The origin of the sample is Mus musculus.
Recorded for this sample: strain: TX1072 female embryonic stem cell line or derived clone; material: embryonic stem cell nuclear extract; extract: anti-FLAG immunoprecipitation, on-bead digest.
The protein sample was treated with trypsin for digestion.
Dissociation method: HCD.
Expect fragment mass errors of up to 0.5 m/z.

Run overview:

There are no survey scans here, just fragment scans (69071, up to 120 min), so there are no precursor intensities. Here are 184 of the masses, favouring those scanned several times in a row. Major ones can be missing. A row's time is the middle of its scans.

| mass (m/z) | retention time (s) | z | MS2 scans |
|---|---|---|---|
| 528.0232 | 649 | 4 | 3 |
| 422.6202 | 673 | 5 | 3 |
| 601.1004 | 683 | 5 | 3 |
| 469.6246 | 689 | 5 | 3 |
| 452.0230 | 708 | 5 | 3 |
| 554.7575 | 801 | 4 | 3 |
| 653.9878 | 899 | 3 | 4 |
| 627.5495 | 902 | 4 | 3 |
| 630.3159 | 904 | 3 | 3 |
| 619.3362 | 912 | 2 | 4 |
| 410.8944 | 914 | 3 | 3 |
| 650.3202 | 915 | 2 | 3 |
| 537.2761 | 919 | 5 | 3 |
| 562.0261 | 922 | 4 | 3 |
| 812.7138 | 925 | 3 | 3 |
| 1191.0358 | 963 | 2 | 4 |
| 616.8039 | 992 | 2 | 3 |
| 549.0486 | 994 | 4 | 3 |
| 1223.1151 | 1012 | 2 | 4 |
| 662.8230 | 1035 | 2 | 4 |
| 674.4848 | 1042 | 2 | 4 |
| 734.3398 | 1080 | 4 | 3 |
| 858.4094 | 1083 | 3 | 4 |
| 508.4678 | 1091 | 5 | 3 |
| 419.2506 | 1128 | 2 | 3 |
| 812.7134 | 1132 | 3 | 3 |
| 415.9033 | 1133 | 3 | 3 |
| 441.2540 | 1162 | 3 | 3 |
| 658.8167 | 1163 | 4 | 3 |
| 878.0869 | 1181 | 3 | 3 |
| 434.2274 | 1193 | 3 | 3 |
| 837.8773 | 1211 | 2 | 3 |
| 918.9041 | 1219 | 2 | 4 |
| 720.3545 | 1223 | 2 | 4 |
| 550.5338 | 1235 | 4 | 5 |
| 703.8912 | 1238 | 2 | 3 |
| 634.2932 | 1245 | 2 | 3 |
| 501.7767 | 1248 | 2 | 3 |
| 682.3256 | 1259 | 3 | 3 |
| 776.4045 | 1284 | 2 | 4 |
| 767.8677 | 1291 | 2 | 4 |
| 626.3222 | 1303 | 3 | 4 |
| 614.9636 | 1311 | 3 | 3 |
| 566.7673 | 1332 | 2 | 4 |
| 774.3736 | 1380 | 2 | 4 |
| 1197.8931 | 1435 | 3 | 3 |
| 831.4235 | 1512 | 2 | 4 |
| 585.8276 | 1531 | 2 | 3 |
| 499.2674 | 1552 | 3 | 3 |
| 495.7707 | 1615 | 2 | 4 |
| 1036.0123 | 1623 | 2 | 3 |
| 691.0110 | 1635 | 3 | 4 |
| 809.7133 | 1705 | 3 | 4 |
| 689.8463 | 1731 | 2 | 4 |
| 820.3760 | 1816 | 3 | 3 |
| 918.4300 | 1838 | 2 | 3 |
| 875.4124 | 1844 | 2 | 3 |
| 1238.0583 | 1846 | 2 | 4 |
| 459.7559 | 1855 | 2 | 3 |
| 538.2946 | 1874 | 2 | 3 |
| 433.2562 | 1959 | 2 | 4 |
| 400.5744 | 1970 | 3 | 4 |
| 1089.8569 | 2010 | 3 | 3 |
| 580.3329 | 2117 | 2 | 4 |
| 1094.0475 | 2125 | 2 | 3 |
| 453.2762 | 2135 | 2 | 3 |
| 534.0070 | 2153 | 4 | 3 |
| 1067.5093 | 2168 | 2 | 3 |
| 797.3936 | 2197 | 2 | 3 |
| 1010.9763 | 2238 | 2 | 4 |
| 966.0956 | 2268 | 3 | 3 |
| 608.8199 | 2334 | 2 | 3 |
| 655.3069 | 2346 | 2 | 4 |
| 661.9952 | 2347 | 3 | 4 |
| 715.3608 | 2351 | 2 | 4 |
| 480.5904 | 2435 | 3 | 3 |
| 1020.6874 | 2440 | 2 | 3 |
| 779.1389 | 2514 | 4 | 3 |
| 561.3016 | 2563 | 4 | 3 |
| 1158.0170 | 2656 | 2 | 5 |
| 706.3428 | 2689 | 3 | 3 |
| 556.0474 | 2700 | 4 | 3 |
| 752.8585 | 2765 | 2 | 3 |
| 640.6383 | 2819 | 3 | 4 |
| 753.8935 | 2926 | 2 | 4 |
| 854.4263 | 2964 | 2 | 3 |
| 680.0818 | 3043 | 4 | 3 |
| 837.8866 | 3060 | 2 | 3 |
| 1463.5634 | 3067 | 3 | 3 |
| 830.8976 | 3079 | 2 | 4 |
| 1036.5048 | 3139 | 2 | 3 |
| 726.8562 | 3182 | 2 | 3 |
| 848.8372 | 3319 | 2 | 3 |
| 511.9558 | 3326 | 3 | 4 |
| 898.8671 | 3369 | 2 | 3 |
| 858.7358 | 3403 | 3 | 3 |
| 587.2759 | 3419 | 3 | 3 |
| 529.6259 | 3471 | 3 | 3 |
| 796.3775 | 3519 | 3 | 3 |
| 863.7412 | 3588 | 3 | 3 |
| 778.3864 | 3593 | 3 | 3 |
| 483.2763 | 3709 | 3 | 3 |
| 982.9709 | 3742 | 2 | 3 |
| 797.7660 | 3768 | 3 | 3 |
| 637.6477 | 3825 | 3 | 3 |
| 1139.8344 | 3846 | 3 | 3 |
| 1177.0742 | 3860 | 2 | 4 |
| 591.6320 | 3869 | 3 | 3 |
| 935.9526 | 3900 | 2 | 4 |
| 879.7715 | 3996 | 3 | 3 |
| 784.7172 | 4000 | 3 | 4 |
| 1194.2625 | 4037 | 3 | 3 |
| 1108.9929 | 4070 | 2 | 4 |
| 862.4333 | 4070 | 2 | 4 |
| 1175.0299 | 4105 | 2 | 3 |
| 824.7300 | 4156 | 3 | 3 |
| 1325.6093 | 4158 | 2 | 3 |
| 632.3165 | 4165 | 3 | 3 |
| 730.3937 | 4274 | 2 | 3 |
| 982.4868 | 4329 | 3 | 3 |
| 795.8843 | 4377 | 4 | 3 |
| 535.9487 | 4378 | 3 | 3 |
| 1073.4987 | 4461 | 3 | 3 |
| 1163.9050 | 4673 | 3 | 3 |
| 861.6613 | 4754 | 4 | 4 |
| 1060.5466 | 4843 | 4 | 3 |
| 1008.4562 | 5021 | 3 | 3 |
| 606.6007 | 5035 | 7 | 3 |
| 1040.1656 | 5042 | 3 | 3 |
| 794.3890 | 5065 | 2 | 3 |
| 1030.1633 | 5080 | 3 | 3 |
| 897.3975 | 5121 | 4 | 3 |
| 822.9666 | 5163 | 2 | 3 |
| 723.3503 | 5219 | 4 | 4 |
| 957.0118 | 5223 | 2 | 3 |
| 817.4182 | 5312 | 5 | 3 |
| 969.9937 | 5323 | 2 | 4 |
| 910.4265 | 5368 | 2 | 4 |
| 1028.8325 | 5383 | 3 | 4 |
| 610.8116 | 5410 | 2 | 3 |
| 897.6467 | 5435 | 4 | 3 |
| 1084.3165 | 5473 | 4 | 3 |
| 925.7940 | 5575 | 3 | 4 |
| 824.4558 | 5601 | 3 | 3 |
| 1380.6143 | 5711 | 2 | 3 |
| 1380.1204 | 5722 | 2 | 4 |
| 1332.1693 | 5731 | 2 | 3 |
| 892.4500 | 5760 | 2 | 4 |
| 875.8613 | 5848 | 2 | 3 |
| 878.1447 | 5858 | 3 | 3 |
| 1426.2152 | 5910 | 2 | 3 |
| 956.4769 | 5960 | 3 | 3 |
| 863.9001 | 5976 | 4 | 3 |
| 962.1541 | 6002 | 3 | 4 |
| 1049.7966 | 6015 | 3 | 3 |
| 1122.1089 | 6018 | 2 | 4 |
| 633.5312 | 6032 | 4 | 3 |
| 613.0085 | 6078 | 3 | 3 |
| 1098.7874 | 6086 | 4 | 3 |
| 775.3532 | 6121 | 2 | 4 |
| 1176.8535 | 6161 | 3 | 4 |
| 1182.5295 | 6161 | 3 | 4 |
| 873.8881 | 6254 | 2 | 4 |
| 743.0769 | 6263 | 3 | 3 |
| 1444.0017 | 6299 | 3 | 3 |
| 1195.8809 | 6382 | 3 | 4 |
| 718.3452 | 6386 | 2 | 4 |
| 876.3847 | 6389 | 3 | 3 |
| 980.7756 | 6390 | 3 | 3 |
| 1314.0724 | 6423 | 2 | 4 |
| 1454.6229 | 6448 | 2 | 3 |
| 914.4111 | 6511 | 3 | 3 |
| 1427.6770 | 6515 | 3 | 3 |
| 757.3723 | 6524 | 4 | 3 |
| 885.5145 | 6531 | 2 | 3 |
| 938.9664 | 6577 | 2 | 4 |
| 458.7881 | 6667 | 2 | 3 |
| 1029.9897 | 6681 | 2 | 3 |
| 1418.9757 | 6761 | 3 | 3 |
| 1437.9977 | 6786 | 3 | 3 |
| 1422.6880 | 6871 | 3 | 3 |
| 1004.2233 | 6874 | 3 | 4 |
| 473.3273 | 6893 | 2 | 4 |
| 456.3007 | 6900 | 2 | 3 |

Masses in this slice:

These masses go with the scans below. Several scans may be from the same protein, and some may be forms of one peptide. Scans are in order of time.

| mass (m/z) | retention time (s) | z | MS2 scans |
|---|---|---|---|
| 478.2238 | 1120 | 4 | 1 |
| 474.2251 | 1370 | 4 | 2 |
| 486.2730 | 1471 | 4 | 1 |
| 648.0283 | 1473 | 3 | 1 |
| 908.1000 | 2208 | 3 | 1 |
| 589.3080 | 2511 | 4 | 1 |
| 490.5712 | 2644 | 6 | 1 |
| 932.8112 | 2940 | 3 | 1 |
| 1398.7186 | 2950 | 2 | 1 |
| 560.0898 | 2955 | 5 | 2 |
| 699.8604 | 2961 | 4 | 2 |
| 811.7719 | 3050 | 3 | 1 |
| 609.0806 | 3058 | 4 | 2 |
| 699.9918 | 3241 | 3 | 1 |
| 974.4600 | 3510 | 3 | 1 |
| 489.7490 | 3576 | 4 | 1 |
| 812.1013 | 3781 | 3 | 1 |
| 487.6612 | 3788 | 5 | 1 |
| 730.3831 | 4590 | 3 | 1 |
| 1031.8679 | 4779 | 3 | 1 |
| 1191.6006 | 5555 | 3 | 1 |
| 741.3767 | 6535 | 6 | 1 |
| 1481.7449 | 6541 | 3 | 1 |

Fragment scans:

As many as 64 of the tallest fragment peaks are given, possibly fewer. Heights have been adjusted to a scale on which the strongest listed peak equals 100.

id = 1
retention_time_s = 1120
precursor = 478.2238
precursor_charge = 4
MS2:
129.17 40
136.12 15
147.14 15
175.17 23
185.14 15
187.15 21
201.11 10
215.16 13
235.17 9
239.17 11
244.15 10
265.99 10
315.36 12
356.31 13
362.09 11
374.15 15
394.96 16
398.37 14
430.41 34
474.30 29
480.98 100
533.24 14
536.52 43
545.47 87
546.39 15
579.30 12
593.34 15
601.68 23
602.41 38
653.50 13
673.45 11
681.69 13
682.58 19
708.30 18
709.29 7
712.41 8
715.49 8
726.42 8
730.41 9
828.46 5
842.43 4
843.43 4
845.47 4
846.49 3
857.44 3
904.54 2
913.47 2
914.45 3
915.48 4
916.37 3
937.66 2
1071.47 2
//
Fragment matches: 175.17 y1, 394.96 y6++, 430.41 y7++, 480.98 y8++, 545.47 y9++, 601.68 y10++, 653.50 y11++, 708.30 b7, 726.42 b14++, 842.43 y7-NH3, 1071.47 y9-H2O, 536.52 y9-H2O++, 374.15 b3-H2O, 681.69 y12++ or b13-H2O++, 709.29 b7 iso1
Likeliest peptide: M(+15.99)EDGVGCLETAEEAKRR (prob. 99%)
Source protein: Myosin-9 (Myh9, Q8VDD5)

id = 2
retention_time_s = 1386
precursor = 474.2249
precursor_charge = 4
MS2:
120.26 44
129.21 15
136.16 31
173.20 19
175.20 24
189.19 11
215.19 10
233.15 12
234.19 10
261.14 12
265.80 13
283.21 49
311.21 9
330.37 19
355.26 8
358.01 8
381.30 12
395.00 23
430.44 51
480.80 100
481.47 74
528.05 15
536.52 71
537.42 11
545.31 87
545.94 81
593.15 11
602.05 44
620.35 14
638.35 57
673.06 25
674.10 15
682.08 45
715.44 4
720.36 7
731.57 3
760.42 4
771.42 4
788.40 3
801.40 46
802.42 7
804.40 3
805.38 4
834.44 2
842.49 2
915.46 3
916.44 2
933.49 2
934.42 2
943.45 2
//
Relative to scan 1, the neutral mass is about 16.00 Da lighter. Recurring here: that scan's y1, y6++, y7++, y8++, y9++ and y10++.
Fragment matches: 175.20 y1, 265.80 y4++, 330.37 y5++, 788.40 y6, 395.00 y6++, 430.44 y7++, 480.80 y8++, 545.31 y9++, 602.05 y10++, 682.08 y12++, 731.57 y13++, 261.14 b2, 805.38 b8, 771.42 y6-NH3, 842.49 y7-NH3, 673.06 y12-H2O++, 233.15 a2, 358.01 b3-H2O or y9-H2O+++
Likeliest peptide: MEDGVGCLETAEEAKRR (prob. 99%)
Source protein: Myosin-9 (Myh9, Q8VDD5)

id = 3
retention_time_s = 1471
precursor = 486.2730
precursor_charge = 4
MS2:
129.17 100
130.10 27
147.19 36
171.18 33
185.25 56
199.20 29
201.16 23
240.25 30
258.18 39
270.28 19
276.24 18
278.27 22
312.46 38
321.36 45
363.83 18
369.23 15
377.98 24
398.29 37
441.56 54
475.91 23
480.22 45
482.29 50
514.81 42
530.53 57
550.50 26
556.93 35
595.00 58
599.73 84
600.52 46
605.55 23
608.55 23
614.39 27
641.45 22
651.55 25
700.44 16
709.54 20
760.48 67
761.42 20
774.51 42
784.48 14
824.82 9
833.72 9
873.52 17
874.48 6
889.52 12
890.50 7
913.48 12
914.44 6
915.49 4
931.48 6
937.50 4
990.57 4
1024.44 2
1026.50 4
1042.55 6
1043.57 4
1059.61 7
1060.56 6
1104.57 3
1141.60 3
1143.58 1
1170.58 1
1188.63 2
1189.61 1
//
Fragment matches: 147.19 y1, 276.24 y2, 889.52 y7, 1059.61 y9, 530.53 y9++, 1188.63 y10, 595.00 y10++, 651.55 y11++, 270.28 b2, 398.29 b3, 641.45 b5, 321.36 b5++, 377.98 b6++, 475.91 b12+++, 599.73 b15+++, 784.48 y6-H2O, 1042.55 y9-NH3, 760.48 b13-H2O++, 129.17 a1 or y1-H2O, 890.50 y7 iso1, 1043.57 y9-NH3 iso1, 1189.61 y10 iso1
Likeliest peptide: RLQKDLEGLSQRLEEK (prob. 99%)
Source protein: Myosin-9 (Myh9, Q8VDD5)

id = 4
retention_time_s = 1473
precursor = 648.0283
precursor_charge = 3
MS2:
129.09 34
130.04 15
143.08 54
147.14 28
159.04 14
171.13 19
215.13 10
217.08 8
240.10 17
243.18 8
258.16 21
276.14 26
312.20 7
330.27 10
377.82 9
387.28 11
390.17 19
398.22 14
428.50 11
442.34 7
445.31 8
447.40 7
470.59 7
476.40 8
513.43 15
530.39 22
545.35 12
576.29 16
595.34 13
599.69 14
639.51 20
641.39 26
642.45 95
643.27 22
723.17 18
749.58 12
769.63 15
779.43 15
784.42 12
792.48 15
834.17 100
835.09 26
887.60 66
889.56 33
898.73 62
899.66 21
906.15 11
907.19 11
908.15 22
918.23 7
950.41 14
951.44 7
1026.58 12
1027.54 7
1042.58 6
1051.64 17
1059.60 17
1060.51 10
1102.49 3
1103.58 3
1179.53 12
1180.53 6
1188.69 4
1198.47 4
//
The same neutral mass as scan 3, at another charge and at about the same time. The peaks in common include that scan's b6++, b15+++, y1, y2, y7, y9, y9++ and y10.
Fragment matches: 147.14 y1, 276.14 y2, 889.56 y7, 445.31 y7++, 1059.60 y9, 530.39 y9++, 1188.69 y10, 398.22 b3, 641.39 b5, 377.82 b6++, 442.34 b7++, 769.63 b13++, 513.43 b13+++, 834.17 b14++, 898.73 b15++, 599.69 b15+++, 258.16 y2-H2O, 387.28 y3-H2O, 784.42 y6-H2O, 1042.58 y9-NH3, 129.09 a1 or y1-H2O, 1060.51 y9 iso1
Likeliest peptide: RLQKDLEGLSQRLEEK (prob. 99%)
Source protein: Myosin-9 (Myh9, Q8VDD5)

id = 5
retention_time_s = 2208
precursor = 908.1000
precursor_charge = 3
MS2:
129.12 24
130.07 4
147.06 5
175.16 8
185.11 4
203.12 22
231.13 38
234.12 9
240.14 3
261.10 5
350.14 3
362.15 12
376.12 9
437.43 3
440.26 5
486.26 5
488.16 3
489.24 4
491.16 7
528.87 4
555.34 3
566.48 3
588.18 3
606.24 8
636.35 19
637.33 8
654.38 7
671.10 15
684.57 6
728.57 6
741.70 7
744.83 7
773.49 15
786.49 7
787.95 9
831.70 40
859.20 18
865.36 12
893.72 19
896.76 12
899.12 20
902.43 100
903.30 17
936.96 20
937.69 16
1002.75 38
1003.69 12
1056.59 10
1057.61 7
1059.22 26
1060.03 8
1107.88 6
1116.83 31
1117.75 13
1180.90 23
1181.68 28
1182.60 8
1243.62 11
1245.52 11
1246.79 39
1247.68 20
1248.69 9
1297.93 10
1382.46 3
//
Fragment matches: 147.06 y1, 234.12 y2, 1056.59 y9, 528.87 y9++, 671.10 y12++, 728.57 y13++, 486.26 y13+++, 893.72 y16++, 936.96 y17++, 1002.75 y18++, 1059.22 y19++, 1246.79 y22++, 831.70 y22+++, 231.13 b2, 606.24 b5, 1382.46 b12, 741.70 b13++, 1245.52 b22++, 129.12 y1-H2O, 588.18 b5-H2O, 203.12 a2, 362.15 b3 or y3, 787.95 y21+++ or b21+++, 1116.83 y20++ or b20++, 1180.90 b21++ or y21++, 902.43 precursor-H2O+++, 1057.61 y9 iso1
Likeliest peptide: TEMEDLMSSKDDVGKSVHELEKSK (prob. 99%)
Source protein: Myosin-9 (Myh9, Q8VDD5)

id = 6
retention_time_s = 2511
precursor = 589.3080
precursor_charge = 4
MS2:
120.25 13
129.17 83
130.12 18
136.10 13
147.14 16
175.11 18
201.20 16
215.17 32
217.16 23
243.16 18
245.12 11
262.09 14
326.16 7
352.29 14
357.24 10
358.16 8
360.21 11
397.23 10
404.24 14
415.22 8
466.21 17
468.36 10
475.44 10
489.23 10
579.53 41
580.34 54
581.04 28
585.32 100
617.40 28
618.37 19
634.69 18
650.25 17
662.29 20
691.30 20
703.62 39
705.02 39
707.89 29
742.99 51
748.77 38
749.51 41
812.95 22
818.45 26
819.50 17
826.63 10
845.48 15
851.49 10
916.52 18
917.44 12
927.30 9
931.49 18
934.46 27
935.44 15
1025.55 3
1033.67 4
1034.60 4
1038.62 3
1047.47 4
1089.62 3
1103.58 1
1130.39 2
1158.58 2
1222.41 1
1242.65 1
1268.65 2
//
Fragment matches: 175.11 y1, 703.62 y6, 352.29 y6++, 818.45 y7, 931.49 y8, 466.21 y8++, 1268.65 y11, 691.30 y12++, 748.77 y13++, 812.95 y14++, 580.34 y15+++, 927.30 y16++, 662.29 y17+++, 705.02 y18+++, 742.99 y19+++, 617.40 b5, 475.44 b12+++, 826.63 b14++, 1033.67 b18++, 634.69 y11++ or b11-H2O++, 819.50 y7 iso1
Likeliest peptide: KLEMDLKDLEAHIDTANKNR (prob. 99%)
Source protein: Myosin-9 (Myh9, Q8VDD5)

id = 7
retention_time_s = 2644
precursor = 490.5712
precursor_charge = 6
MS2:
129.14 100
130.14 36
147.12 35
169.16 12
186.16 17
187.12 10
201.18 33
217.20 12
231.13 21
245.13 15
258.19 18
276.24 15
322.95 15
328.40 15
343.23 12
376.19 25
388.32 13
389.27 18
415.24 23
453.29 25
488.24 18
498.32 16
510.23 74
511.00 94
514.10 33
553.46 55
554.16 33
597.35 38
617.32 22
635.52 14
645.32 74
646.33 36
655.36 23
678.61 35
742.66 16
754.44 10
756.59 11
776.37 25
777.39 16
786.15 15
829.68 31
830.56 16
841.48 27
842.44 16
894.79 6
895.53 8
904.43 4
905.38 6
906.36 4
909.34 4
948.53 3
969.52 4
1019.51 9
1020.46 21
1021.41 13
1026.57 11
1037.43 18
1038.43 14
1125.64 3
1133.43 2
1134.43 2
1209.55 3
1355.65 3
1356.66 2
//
Fragment matches: 147.12 y1, 389.27 y3, 655.36 y5, 328.40 y5++, 754.44 y6, 841.48 y7, 969.52 y8, 1026.57 y9, 514.10 y9++, 1125.64 y10, 1355.65 y12, 678.61 y12++, 742.66 y13++, 786.15 y14++, 829.68 y15++, 553.46 y15+++, 894.79 y16++, 597.35 y16+++, 1037.43 b8, 129.14 y1-H2O, 415.24 b3-NH3, 645.32 b5-NH3, 776.37 b6-NH3, 904.43 b7-H2O, 905.38 b7-NH3, 1019.51 b8-H2O, 1020.46 b8-NH3, 258.19 b2-H2O or y2-H2O, 276.24 y2 or b2, 646.33 b5-NH3 iso1, 777.39 b6-NH3 iso1, 842.44 y7 iso1, 906.36 b7-NH3 iso1, 1021.41 b8-NH3 iso1, 1038.43 b8 iso1, 1356.66 y12 iso1
Likeliest peptide: QFRTEMEDLMSSKDDVGKSVHELEK (prob. 99%)
Source protein: Myosin-9 (Myh9, Q8VDD5)

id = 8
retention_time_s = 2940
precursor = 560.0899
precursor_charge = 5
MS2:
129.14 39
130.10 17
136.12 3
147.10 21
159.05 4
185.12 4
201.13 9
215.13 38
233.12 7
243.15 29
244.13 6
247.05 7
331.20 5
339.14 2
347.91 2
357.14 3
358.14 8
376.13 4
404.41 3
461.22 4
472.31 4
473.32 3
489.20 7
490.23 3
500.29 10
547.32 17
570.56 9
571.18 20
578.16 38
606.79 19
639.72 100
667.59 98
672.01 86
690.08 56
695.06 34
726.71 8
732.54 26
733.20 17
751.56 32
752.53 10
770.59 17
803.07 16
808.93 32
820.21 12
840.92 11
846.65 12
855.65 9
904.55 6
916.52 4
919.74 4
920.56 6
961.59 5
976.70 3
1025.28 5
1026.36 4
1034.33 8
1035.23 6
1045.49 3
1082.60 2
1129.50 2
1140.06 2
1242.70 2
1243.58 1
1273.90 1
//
Fragment matches: 147.10 y1, 331.20 y3, 695.06 y12++, 751.56 y13++, 820.21 y14++, 547.32 y14+++, 855.65 y15++, 976.70 y17++, 1034.33 y18++, 690.08 y18+++, 732.54 y19+++, 243.15 b2, 489.20 b4, 129.14 y1-H2O, 215.13 a2, 461.22 a4, 490.23 b4 iso1
Likeliest peptide: LEMDLKDLEAHIDTANKNREEAIK (prob. 99%)
Source protein: Myosin-9 (Myh9, Q8VDD5)

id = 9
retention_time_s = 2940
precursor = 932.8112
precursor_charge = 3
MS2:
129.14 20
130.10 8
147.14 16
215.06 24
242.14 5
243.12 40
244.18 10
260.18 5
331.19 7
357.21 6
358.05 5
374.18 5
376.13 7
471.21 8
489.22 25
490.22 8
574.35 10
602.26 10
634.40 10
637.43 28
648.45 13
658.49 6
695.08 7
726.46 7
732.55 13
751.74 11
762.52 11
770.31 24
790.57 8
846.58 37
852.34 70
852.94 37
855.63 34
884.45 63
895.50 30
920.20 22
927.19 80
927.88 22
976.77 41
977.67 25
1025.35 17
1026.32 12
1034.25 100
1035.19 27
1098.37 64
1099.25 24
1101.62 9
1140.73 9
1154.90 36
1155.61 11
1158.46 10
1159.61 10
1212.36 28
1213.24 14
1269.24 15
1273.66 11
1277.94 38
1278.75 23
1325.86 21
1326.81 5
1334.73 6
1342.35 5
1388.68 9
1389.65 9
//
Same neutral mass as scan 8, in a different charge state and at about the same time. Shared peaks include that scan's y1, y3, y12++, y13++, y15++, y17++, y18++ and y19+++.
Fragment matches: 147.14 y1, 260.18 y2, 331.19 y3, 1101.62 y9, 1273.66 y11, 637.43 y11++, 1388.68 y12, 695.08 y12++, 751.74 y13++, 855.63 y15++, 920.20 y16++, 976.77 y17++, 1034.25 y18++, 1098.37 y19++, 732.55 y19+++, 1154.90 y20++, 770.31 y20+++, 1212.36 y21++, 1277.94 y22++, 852.34 y22+++, 1342.35 y23++, 895.50 y23+++, 243.12 b2, 374.18 b3, 489.22 b4, 602.26 b5, 1158.46 b10, 648.45 b11++, 762.52 b13++, 1269.24 b22++, 1325.86 b23++, 884.45 b23+++, 129.14 y1-H2O, 242.14 y2-H2O, 1155.61 y10-NH3, 471.21 b4-H2O, 215.06 a2, 574.35 a5, 846.58 b22+++ or y15-H2O++, 927.19 precursor-H2O+++, 490.22 b4 iso1, 1389.65 y12 iso1
Likeliest peptide: LEMDLKDLEAHIDTANKNREEAIK (prob. 99%)
Source protein: Myosin-9 (Myh9, Q8VDD5)

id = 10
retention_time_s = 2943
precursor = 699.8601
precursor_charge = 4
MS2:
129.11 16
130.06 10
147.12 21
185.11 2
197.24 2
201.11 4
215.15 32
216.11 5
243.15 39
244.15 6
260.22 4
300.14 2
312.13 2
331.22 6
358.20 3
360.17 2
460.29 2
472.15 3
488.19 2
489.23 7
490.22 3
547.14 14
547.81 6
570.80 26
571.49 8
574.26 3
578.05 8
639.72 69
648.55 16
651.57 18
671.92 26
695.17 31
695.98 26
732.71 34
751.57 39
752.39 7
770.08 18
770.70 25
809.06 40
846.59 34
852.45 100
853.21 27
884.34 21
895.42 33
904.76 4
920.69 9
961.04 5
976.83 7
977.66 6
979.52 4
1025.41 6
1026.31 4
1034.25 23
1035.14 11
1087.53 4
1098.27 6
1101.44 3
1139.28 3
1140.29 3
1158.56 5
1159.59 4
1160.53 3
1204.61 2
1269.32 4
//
The same neutral mass as scan 9, at another charge and at about the same time. The peaks in common include that scan's y13++, y17++, y18++, y19++, y19+++, y20+++, y22+++ and y23+++.
Fragment matches: 147.12 y1, 260.22 y2, 331.22 y3, 460.29 y4, 1101.44 y9, 695.17 y12++, 751.57 y13++, 547.14 y14+++, 976.83 y17++, 651.57 y17+++, 1034.25 y18++, 1098.27 y19++, 732.71 y19+++, 770.08 y20+++, 852.45 y22+++, 895.42 y23+++, 243.15 b2, 489.23 b4, 1087.53 b9, 1158.56 b10, 648.55 b11++, 884.34 b23+++, 129.11 y1-H2O, 215.15 a2, 574.26 a5, 570.80 y15+++ or b10-H2O++, 846.59 b22+++ or y15-H2O++, 490.22 b4 iso1, 1159.59 b10 iso1
Likeliest peptide: LEMDLKDLEAHIDTANKNREEAIK (prob. 99%)
Source protein: Myosin-9 (Myh9, Q8VDD5)

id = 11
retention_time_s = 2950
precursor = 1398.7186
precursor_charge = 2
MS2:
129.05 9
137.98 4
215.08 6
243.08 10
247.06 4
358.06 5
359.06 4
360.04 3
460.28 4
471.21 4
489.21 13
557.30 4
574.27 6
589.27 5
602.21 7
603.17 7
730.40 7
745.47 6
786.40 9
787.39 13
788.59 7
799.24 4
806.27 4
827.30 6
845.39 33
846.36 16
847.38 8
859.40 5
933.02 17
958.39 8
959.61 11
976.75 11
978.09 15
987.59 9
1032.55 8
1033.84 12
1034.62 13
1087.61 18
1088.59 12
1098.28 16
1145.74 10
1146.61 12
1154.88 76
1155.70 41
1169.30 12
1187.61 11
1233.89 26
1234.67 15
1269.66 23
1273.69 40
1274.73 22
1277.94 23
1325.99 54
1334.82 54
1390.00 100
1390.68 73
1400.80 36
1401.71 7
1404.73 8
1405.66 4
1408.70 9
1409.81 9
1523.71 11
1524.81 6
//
The same neutral mass as scan 8, at another charge and at about the same time. Recurring here: scan 8's b2, b4 and y17++.
Fragment matches: 460.28 y4, 589.27 y5, 745.47 y6, 859.40 y7, 987.59 y8, 1273.69 y11, 976.75 y17++, 1098.28 y19++, 1154.88 y20++, 1277.94 y22++, 243.08 b2, 489.21 b4, 602.21 b5, 730.40 b6, 845.39 b7, 958.39 b8, 1087.61 b9, 1408.70 b12, 1523.71 b13, 1169.30 b20++, 1233.89 b21++, 1325.99 b23++, 129.05 y1-H2O, 1145.74 y20-H2O++, 471.21 b4-H2O, 827.30 b7-H2O, 215.08 a2, 574.27 a5, 1390.00 precursor-H2O++, 846.36 b7 iso1, 1088.59 b9 iso1, 1274.73 y11 iso1, 1409.81 b12 iso1, 1524.81 b13 iso1
Likeliest peptide: LEMDLKDLEAHIDTANKNREEAIK (prob. 99%)
Source protein: Myosin-9 (Myh9, Q8VDD5)

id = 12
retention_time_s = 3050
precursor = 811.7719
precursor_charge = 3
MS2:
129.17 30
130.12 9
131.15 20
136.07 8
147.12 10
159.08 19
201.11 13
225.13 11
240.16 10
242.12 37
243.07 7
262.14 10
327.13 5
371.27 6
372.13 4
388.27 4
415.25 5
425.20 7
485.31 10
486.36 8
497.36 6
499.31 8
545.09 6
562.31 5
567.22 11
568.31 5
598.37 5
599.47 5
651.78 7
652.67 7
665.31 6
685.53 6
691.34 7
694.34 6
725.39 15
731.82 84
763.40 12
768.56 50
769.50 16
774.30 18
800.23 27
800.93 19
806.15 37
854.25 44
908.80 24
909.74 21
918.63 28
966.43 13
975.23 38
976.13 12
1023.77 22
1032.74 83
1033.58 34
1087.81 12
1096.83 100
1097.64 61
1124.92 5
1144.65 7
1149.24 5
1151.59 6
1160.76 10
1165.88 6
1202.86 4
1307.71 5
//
Fragment matches: 147.12 y1, 262.14 y2, 425.20 y3, 567.22 y5, 725.39 y12++, 854.25 y15++, 918.63 y16++, 975.23 y17++, 1032.74 y18++, 1096.83 y19++, 731.82 y19+++, 1160.76 y20++, 774.30 y20+++, 242.12 b2, 485.31 b4, 598.37 b5, 691.34 b12++, 763.40 b20+++, 129.17 y1-H2O, 1023.77 y18-H2O++, 1087.81 y19-H2O++, 1151.59 y20-H2O++, 225.13 b2-NH3, 806.15 precursor-H2O+++, 136.07 Y immonium, 568.31 y5 iso1
Likeliest peptide: LQKDLEGLSQRLEEKVAAYDK (prob. 99%)
Source protein: Myosin-9 (Myh9, Q8VDD5)

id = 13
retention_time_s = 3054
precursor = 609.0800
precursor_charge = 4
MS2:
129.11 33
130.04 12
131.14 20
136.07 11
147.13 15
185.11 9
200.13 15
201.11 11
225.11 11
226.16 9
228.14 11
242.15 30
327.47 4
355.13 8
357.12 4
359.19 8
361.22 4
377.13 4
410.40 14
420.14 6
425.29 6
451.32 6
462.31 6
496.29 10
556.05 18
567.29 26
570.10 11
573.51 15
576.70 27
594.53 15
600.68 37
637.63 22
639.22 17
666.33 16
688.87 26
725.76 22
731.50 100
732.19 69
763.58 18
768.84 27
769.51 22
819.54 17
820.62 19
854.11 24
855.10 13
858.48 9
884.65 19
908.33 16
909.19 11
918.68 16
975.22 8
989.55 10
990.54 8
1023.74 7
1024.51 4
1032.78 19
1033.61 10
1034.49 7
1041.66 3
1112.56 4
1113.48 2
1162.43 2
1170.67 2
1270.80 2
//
The same neutral mass as scan 12, in a different charge state and at about the same time. The peaks in common include that scan's y1, y3, y5, y15++, y16++, y17++, y18++ and y19+++.
Fragment matches: 147.13 y1, 425.29 y3, 496.29 y4, 567.29 y5, 666.33 y6, 462.31 y8++, 768.84 y13++, 854.11 y15++, 918.68 y16++, 975.22 y17++, 1032.78 y18++, 688.87 y18+++, 731.50 y19+++, 242.15 b2, 1112.56 b10, 820.62 b14++, 884.65 b15++, 129.11 y1-H2O, 1023.74 y18-H2O++, 225.11 b2-NH3, 725.76 y12++ or y19-H2O+++, 136.07 Y immonium, 1113.48 b10 iso1
Likeliest peptide: LQKDLEGLSQRLEEKVAAYDK (prob. 99%)
Source protein: Myosin-9 (Myh9, Q8VDD5)

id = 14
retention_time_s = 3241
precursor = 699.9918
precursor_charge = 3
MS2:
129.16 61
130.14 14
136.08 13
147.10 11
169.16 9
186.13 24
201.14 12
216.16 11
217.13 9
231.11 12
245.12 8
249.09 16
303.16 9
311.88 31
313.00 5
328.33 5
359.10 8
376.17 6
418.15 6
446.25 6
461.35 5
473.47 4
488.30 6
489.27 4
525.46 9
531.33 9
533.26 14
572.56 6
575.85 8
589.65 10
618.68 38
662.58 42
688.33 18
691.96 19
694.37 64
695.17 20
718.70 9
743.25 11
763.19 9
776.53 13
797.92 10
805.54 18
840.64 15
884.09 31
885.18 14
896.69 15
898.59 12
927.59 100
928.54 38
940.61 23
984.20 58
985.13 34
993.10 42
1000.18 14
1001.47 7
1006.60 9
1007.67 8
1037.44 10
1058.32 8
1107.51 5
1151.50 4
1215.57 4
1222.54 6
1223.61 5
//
Fragment matches: 147.10 y1, 303.16 y3, 418.15 y4, 531.33 y10++, 718.70 y13++, 1037.44 b8, 575.85 b9++, 898.59 b15++, 129.16 y1-H2O, 186.13 y2-H2O, 533.26 y5 or b4, 694.37 precursor-H2O+++
Likeliest peptide: QFRTEMEDLMS(-18.01)SKDDVGK (prob. 40%); alternatively QFRTEMEDLMSS(-18.01)KDDVGK (prob. 40%)
Same sequence; the site is what is uncertain.
Source protein: Myosin-9 (Myh9, Q8VDD5), if the peptide is right

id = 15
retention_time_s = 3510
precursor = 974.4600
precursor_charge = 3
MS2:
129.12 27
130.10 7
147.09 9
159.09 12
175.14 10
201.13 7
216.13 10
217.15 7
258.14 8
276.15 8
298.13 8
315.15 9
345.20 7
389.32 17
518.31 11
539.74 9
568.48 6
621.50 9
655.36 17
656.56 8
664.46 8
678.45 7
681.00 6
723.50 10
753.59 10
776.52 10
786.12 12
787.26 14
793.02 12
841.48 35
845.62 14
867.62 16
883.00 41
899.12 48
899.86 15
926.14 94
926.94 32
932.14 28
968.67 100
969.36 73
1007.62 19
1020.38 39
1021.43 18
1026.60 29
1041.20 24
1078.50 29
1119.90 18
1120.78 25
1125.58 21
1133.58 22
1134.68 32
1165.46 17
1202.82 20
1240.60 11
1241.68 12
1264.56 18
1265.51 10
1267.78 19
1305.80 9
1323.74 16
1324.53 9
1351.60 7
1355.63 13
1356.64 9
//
Against scan 7, this peptide measures about 17.03 Da lighter. Recurring here: scan 7's y5, y7, y8, y9, y10, y12, y12++ and y14++. Moved by the same mass: that scan's b8 to 1020.38.
Fragment matches: 147.09 y1, 276.15 y2, 389.32 y3, 518.31 y4, 655.36 y5, 841.48 y7, 969.36 y8, 1026.60 y9, 1125.58 y10, 1240.60 y11, 1355.63 y12, 678.45 y12++, 786.12 y14++, 776.52 b6, 1020.38 b8, 1133.58 b9, 1264.56 b10, 1351.60 b11, 899.12 b15++, 1041.20 b18++, 723.50 b19+++, 1202.82 b21++, 883.00 b23+++, 926.14 b24+++, 129.12 y1-H2O, 258.14 y2-H2O, 968.67 precursor-H2O+++, 656.56 y5 iso1, 1021.43 b8 iso1, 1265.51 b10 iso1, 1356.64 y12 iso1
Likeliest peptide: (-17.03)-QFRTEMEDLMSSKDDVGKSVHELEK (prob. 99%)
Source protein: Myosin-9 (Myh9, Q8VDD5)

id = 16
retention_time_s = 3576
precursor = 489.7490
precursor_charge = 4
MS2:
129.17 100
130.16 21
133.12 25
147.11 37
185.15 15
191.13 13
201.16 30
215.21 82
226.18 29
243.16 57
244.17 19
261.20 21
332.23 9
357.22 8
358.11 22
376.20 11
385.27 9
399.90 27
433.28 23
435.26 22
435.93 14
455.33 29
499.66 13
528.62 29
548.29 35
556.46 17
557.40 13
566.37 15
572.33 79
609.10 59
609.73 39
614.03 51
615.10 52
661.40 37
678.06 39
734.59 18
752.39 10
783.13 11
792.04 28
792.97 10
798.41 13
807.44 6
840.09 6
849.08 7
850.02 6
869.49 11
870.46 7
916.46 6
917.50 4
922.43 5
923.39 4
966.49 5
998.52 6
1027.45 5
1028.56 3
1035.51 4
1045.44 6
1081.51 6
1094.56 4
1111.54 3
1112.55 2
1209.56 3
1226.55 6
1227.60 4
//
Against scan 10, this peptide measures about 840.44 Da lighter. The peaks in common include scan 10's b2 and y1. Shifted by that mass, divided by the ion's charge: scan 10's y9 to 261.20 (y2 here), y17++ to 556.46 (y10++ here), y18++ to 614.03 (y11++ here), y19++ to 678.06 (y12++ here), y22+++ to 572.33 (y15+++ here).
Fragment matches: 147.11 y1, 261.20 y2, 332.23 y3, 433.28 y4, 548.29 y5, 661.40 y6, 798.41 y7, 399.90 y7++, 869.49 y8, 435.26 y8++, 998.52 y9, 499.66 y9++, 1111.54 y10, 556.46 y10++, 1226.55 y11, 614.03 y11++, 678.06 y12++, 734.59 y13++, 792.04 y14++, 528.62 y14+++, 572.33 y15+++, 922.43 y16++, 615.10 y16+++, 243.16 b2, 129.17 y1-H2O, 1094.56 y10-NH3, 1209.56 y11-NH3, 783.13 y14-H2O++, 226.18 b2-NH3, 215.21 a2, 870.46 y8 iso1, 1112.55 y10 iso1, 1227.60 y11 iso1
Likeliest peptide: LEMDLKDLEAHIDTANK (prob. 99%)
Source protein: Myosin-9 (Myh9, Q8VDD5)

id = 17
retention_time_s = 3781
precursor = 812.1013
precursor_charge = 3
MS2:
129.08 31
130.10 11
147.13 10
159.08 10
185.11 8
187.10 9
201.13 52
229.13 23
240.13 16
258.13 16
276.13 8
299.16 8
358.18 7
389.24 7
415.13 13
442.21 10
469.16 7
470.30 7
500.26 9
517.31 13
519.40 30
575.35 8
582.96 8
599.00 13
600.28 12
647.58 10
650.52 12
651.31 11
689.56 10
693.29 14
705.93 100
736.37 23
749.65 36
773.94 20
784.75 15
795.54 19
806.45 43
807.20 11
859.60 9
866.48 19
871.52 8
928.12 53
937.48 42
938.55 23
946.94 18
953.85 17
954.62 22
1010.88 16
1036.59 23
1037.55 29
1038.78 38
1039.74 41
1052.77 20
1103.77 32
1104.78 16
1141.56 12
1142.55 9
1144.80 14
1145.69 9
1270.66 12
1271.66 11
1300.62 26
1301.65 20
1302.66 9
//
Fragment matches: 147.13 y1, 276.13 y2, 389.24 y3, 517.31 y4, 795.54 y6, 866.48 y7, 937.48 y8, 1036.59 y9, 582.96 y10++, 647.58 y11++, 1010.88 y17++, 1038.78 y18++, 693.29 y18+++, 1103.77 y19++, 736.37 y19+++, 773.94 y20+++, 229.13 b2, 358.18 b3, 415.13 b4, 1141.56 b10, 1270.66 b11, 749.65 b13++, 1144.80 b20++, 129.08 y1-H2O, 258.13 y2-H2O, 201.13 a2, 871.52 a8, 806.45 precursor-H2O+++, 938.55 y8 iso1, 1142.55 b10 iso1, 1271.66 b11 iso1
Likeliest peptide: DLEGLSQRLEEKVAAYDKLEK (prob. 99%)
Source protein: Myosin-9 (Myh9, Q8VDD5)

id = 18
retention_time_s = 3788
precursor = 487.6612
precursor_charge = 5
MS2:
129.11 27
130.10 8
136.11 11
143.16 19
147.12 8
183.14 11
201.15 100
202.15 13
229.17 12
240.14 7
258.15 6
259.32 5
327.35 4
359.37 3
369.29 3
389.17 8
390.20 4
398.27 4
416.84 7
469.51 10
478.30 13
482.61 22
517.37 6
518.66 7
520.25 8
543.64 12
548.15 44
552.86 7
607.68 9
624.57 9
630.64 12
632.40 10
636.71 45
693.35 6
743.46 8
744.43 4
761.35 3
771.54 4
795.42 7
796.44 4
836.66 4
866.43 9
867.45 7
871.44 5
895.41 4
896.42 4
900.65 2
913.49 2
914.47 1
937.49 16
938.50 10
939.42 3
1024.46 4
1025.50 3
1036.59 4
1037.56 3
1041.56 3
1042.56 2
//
Same neutral mass as scan 17, at another charge and at about the same time. Recurring here: scan 17's b2, y1, y4, y6, y7, y8 and y9.
Fragment matches: 147.12 y1, 517.37 y4, 632.40 y5, 795.42 y6, 866.43 y7, 937.49 y8, 1036.59 y9, 607.68 y15+++, 636.71 y16+++, 229.17 b2, 743.46 b7, 129.11 y1-H2O, 258.15 y2-H2O, 201.15 a2, 871.44 a8, 136.11 Y immonium, 744.43 b7 iso1, 796.44 y6 iso1, 938.50 y8 iso1, 1037.56 y9 iso1
Likeliest peptide: DLEGLSQRLEEKVAAYDKLEK (prob. 99%)
Source protein: Myosin-9 (Myh9, Q8VDD5)

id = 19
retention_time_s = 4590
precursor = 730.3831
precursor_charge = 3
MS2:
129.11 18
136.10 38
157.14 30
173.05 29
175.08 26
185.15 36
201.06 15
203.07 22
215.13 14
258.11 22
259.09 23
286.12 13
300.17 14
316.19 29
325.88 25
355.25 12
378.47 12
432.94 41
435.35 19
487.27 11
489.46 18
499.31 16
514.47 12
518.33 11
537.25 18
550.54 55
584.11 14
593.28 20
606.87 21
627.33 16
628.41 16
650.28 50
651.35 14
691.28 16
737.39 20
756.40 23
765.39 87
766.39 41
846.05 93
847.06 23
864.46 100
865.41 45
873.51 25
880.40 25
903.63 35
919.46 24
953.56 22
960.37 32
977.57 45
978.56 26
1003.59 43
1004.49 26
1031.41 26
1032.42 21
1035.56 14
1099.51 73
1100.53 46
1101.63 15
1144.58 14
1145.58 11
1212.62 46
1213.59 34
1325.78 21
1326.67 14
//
Fragment matches: 175.08 y1, 537.25 y4, 650.28 y5, 325.88 y5++, 765.39 y6, 864.46 y7, 432.94 y7++, 977.57 y8, 489.46 y8++, 846.05 y14++, 258.11 b2, 499.31 b4, 627.33 b5, 756.40 b6, 435.35 b7++, 1099.51 b9, 550.54 b9++, 1212.62 b10, 606.87 b10++, 1325.78 b11, 157.14 y1-H2O, 286.12 y2-NH3, 1035.56 y17-H2O++, 651.35 y5 iso1, 766.39 y6 iso1, 865.41 y7 iso1, 978.56 y8 iso1, 1100.53 b9 iso1, 1213.59 b10 iso1, 1326.67 b11 iso1
Likeliest peptide: TRLQQELDDLLVDLD(-18.01)HQR (prob. 85%)
Source protein: Myosin-9 (Myh9, Q8VDD5)

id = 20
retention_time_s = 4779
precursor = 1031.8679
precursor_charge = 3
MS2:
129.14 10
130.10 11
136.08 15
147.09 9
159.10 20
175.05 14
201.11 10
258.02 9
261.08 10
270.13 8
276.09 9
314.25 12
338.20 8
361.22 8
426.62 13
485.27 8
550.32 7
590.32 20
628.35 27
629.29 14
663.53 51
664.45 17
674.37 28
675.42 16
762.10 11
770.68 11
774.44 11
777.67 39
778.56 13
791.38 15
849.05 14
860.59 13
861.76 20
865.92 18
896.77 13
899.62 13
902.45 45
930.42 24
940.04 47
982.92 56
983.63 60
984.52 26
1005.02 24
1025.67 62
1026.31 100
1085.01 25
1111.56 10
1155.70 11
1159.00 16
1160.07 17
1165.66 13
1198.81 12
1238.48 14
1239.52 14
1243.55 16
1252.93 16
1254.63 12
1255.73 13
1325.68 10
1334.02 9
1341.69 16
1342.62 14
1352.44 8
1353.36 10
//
Fragment matches: 147.09 y1, 276.09 y2, 590.32 y5, 777.67 y13++, 314.25 b5++, 550.32 b9++, 770.68 b13++, 1159.00 b19++, 902.45 b23+++, 940.04 b24+++, 982.92 b25+++, 129.14 y1-H2O, 485.27 y4-H2O, 258.02 b2 or y2-H2O, 663.53 b11++ or y11++, 1325.68 y11 or b11, 1025.67 precursor-H2O+++
Likeliest peptide: TRLQQELDDLLVDLDHQRQSVSNLEK picked at isotope +1 (prob. 15%); alternatively TRLQQELDDLLVDLDHQRQ(+0.98)SVSNLEK (prob. 10%); alternatively TRLQQELDDLLVDLDHQ(+0.98)RQSVSNLEK (prob. 10%)
Source protein: Myosin-9 (Myh9, Q8VDD5), if the peptide is right

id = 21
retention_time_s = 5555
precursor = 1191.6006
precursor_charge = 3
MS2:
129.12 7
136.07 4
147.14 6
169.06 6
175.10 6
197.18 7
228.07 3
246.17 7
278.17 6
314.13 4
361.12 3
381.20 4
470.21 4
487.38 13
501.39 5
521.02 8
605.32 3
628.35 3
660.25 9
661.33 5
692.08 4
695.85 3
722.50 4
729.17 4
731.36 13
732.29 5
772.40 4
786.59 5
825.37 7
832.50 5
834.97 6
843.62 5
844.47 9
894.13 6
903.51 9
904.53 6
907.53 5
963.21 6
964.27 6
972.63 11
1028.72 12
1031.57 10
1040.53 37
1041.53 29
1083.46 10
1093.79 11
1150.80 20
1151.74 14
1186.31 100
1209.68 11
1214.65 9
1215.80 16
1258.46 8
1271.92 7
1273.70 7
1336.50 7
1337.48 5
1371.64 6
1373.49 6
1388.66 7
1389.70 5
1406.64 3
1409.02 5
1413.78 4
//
Fragment matches: 175.10 y1, 487.38 y4, 731.36 y6, 832.50 y7, 903.51 y8, 1031.57 y9, 1273.70 y11, 1388.66 y12, 228.07 b2, 470.21 b4, 825.37 b7, 1083.46 b9, 1214.65 b10, 722.50 b12++, 907.53 b15++, 1028.72 b17++, 1150.80 b19++, 129.12 a1, 732.29 y6 iso1, 904.53 y8 iso1, 1389.70 y12 iso1
Likeliest peptide: RALEQQVEEMKTQLEELEDELQATEDAKLR (prob. 99%)
Source protein: Myosin-9 (Myh9, Q8VDD5)

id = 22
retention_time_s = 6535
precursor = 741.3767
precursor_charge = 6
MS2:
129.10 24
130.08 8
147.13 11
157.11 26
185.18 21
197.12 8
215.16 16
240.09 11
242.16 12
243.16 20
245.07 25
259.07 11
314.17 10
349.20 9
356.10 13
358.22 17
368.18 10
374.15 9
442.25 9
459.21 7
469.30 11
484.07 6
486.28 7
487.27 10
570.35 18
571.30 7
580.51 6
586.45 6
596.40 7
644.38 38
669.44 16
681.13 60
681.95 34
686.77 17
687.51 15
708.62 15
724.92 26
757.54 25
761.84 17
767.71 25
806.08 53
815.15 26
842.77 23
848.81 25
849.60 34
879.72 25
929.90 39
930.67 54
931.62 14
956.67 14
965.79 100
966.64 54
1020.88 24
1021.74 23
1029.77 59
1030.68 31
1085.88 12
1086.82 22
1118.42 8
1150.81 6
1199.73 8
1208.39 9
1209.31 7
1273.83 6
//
Fragment matches: 147.13 y1, 349.20 y3, 757.54 y13++, 815.15 y14++, 879.72 y15++, 965.79 y17++, 1029.77 y18++, 1150.81 y20++, 767.71 y20+++, 1208.39 y21++, 806.08 y21+++, 185.18 b2, 314.17 b3, 442.25 b4, 570.35 b5, 669.44 b6, 644.38 b11++, 708.62 b12++, 129.10 y1-H2O, 459.21 y4-H2O, 157.11 a2, 929.90 y24+++ or y16++, 571.30 b5 iso1
Likeliest peptide: ALEQQVEEMKTQLEELEDELQATEDAKLRLEVNLQAMK (prob. 99%)
Source protein: Myosin-9 (Myh9, Q8VDD5)

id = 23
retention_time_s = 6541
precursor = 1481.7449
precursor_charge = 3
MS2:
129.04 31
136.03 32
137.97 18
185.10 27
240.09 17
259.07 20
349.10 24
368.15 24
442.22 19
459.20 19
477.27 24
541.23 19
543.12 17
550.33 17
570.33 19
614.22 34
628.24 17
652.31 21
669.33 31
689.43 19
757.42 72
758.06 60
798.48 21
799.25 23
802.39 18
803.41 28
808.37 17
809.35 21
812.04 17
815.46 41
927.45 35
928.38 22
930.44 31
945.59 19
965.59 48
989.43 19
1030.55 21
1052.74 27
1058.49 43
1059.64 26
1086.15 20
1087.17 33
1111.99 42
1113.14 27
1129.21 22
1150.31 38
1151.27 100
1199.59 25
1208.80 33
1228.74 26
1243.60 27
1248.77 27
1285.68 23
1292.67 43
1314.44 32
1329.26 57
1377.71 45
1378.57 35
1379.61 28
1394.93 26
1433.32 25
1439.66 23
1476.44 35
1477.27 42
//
Same neutral mass as scan 22, in a different charge state and at about the same time. Shared peaks include that scan's b2, b4, b5, b6, y3, y13++, y17++ and y20++.
Fragment matches: 349.10 y3, 477.27 y4, 803.41 y7, 757.42 y13++, 965.59 y17++, 1086.15 y19++, 1150.31 y20++, 1329.26 y23++, 1377.71 y35+++, 185.10 b2, 442.22 b4, 570.33 b5, 669.33 b6, 798.48 b7, 927.45 b8, 1058.49 b9, 1433.32 b37+++, 129.04 y1-H2O, 459.20 y4-H2O, 652.31 b6-NH3, 1248.77 b21-H2O++, 1199.59 y21-NH3++ or y21-H2O++, 928.38 b8 iso1, 1059.64 b9 iso1
Likeliest peptide: ALEQQVEEMKTQLEELEDELQATEDAKLRLEVNLQAMK (prob. 90%)
Source protein: Myosin-9 (Myh9, Q8VDD5)

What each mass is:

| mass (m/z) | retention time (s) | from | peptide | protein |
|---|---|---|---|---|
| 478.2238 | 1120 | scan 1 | M(+15.99)EDGVGCLETAEEAKRR | Myh9 |
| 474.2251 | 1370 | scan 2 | MEDGVGCLETAEEAKRR | Myh9 |
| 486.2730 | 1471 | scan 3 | RLQKDLEGLSQRLEEK | Myh9 |
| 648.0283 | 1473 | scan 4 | RLQKDLEGLSQRLEEK | Myh9 |
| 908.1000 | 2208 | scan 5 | TEMEDLMSSKDDVGKSVHELEKSK | Myh9 |
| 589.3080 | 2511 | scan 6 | KLEMDLKDLEAHIDTANKNR | Myh9 |
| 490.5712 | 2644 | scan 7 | QFRTEMEDLMSSKDDVGKSVHELEK | Myh9 |
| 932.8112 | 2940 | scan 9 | LEMDLKDLEAHIDTANKNREEAIK | Myh9 |
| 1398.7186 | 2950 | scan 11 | LEMDLKDLEAHIDTANKNREEAIK | Myh9 |
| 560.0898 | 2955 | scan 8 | LEMDLKDLEAHIDTANKNREEAIK | Myh9 |
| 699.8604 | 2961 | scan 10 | LEMDLKDLEAHIDTANKNREEAIK | Myh9 |
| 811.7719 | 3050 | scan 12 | LQKDLEGLSQRLEEKVAAYDK | Myh9 |
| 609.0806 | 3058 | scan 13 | LQKDLEGLSQRLEEKVAAYDK | Myh9 |
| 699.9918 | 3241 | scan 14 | QFRTEMEDLMS(-18.01)SKDDVGK (only a guess) | Myh9, if the peptide is right |
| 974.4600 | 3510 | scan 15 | (-17.03)-QFRTEMEDLMSSKDDVGKSVHELEK | Myh9 |
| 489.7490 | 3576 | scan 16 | LEMDLKDLEAHIDTANK | Myh9 |
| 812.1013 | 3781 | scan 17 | DLEGLSQRLEEKVAAYDKLEK | Myh9 |
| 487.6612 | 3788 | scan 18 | DLEGLSQRLEEKVAAYDKLEK | Myh9 |
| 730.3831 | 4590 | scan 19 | TRLQQELDDLLVDLD(-18.01)HQR | Myh9 |
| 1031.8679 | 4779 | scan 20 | TRLQQELDDLLVDLDHQRQSVSNLEK picked at isotope +1 (only a guess) | Myh9, if the peptide is right |
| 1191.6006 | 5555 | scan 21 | RALEQQVEEMKTQLEELEDELQATEDAKLR | Myh9 |
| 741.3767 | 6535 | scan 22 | ALEQQVEEMKTQLEELEDELQATEDAKLRLEVNLQAMK | Myh9 |
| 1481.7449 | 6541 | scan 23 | ALEQQVEEMKTQLEELEDELQATEDAKLRLEVNLQAMK | Myh9 |

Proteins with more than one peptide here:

- Scans 1, 2, 3, 4, 5, 6, 7, 8, 9, 10, 11, 12, 13, 15, 16, 17, 18, 19, 21, 22 and 23: 12 peptides of Myosin-9 (Myh9, Q8VDD5). These scans cover residues 1373-1413, 1416-1433, 1501-1566 and 1614-1638 of its 1960 residues. Scans 14 and 20 may belong here too.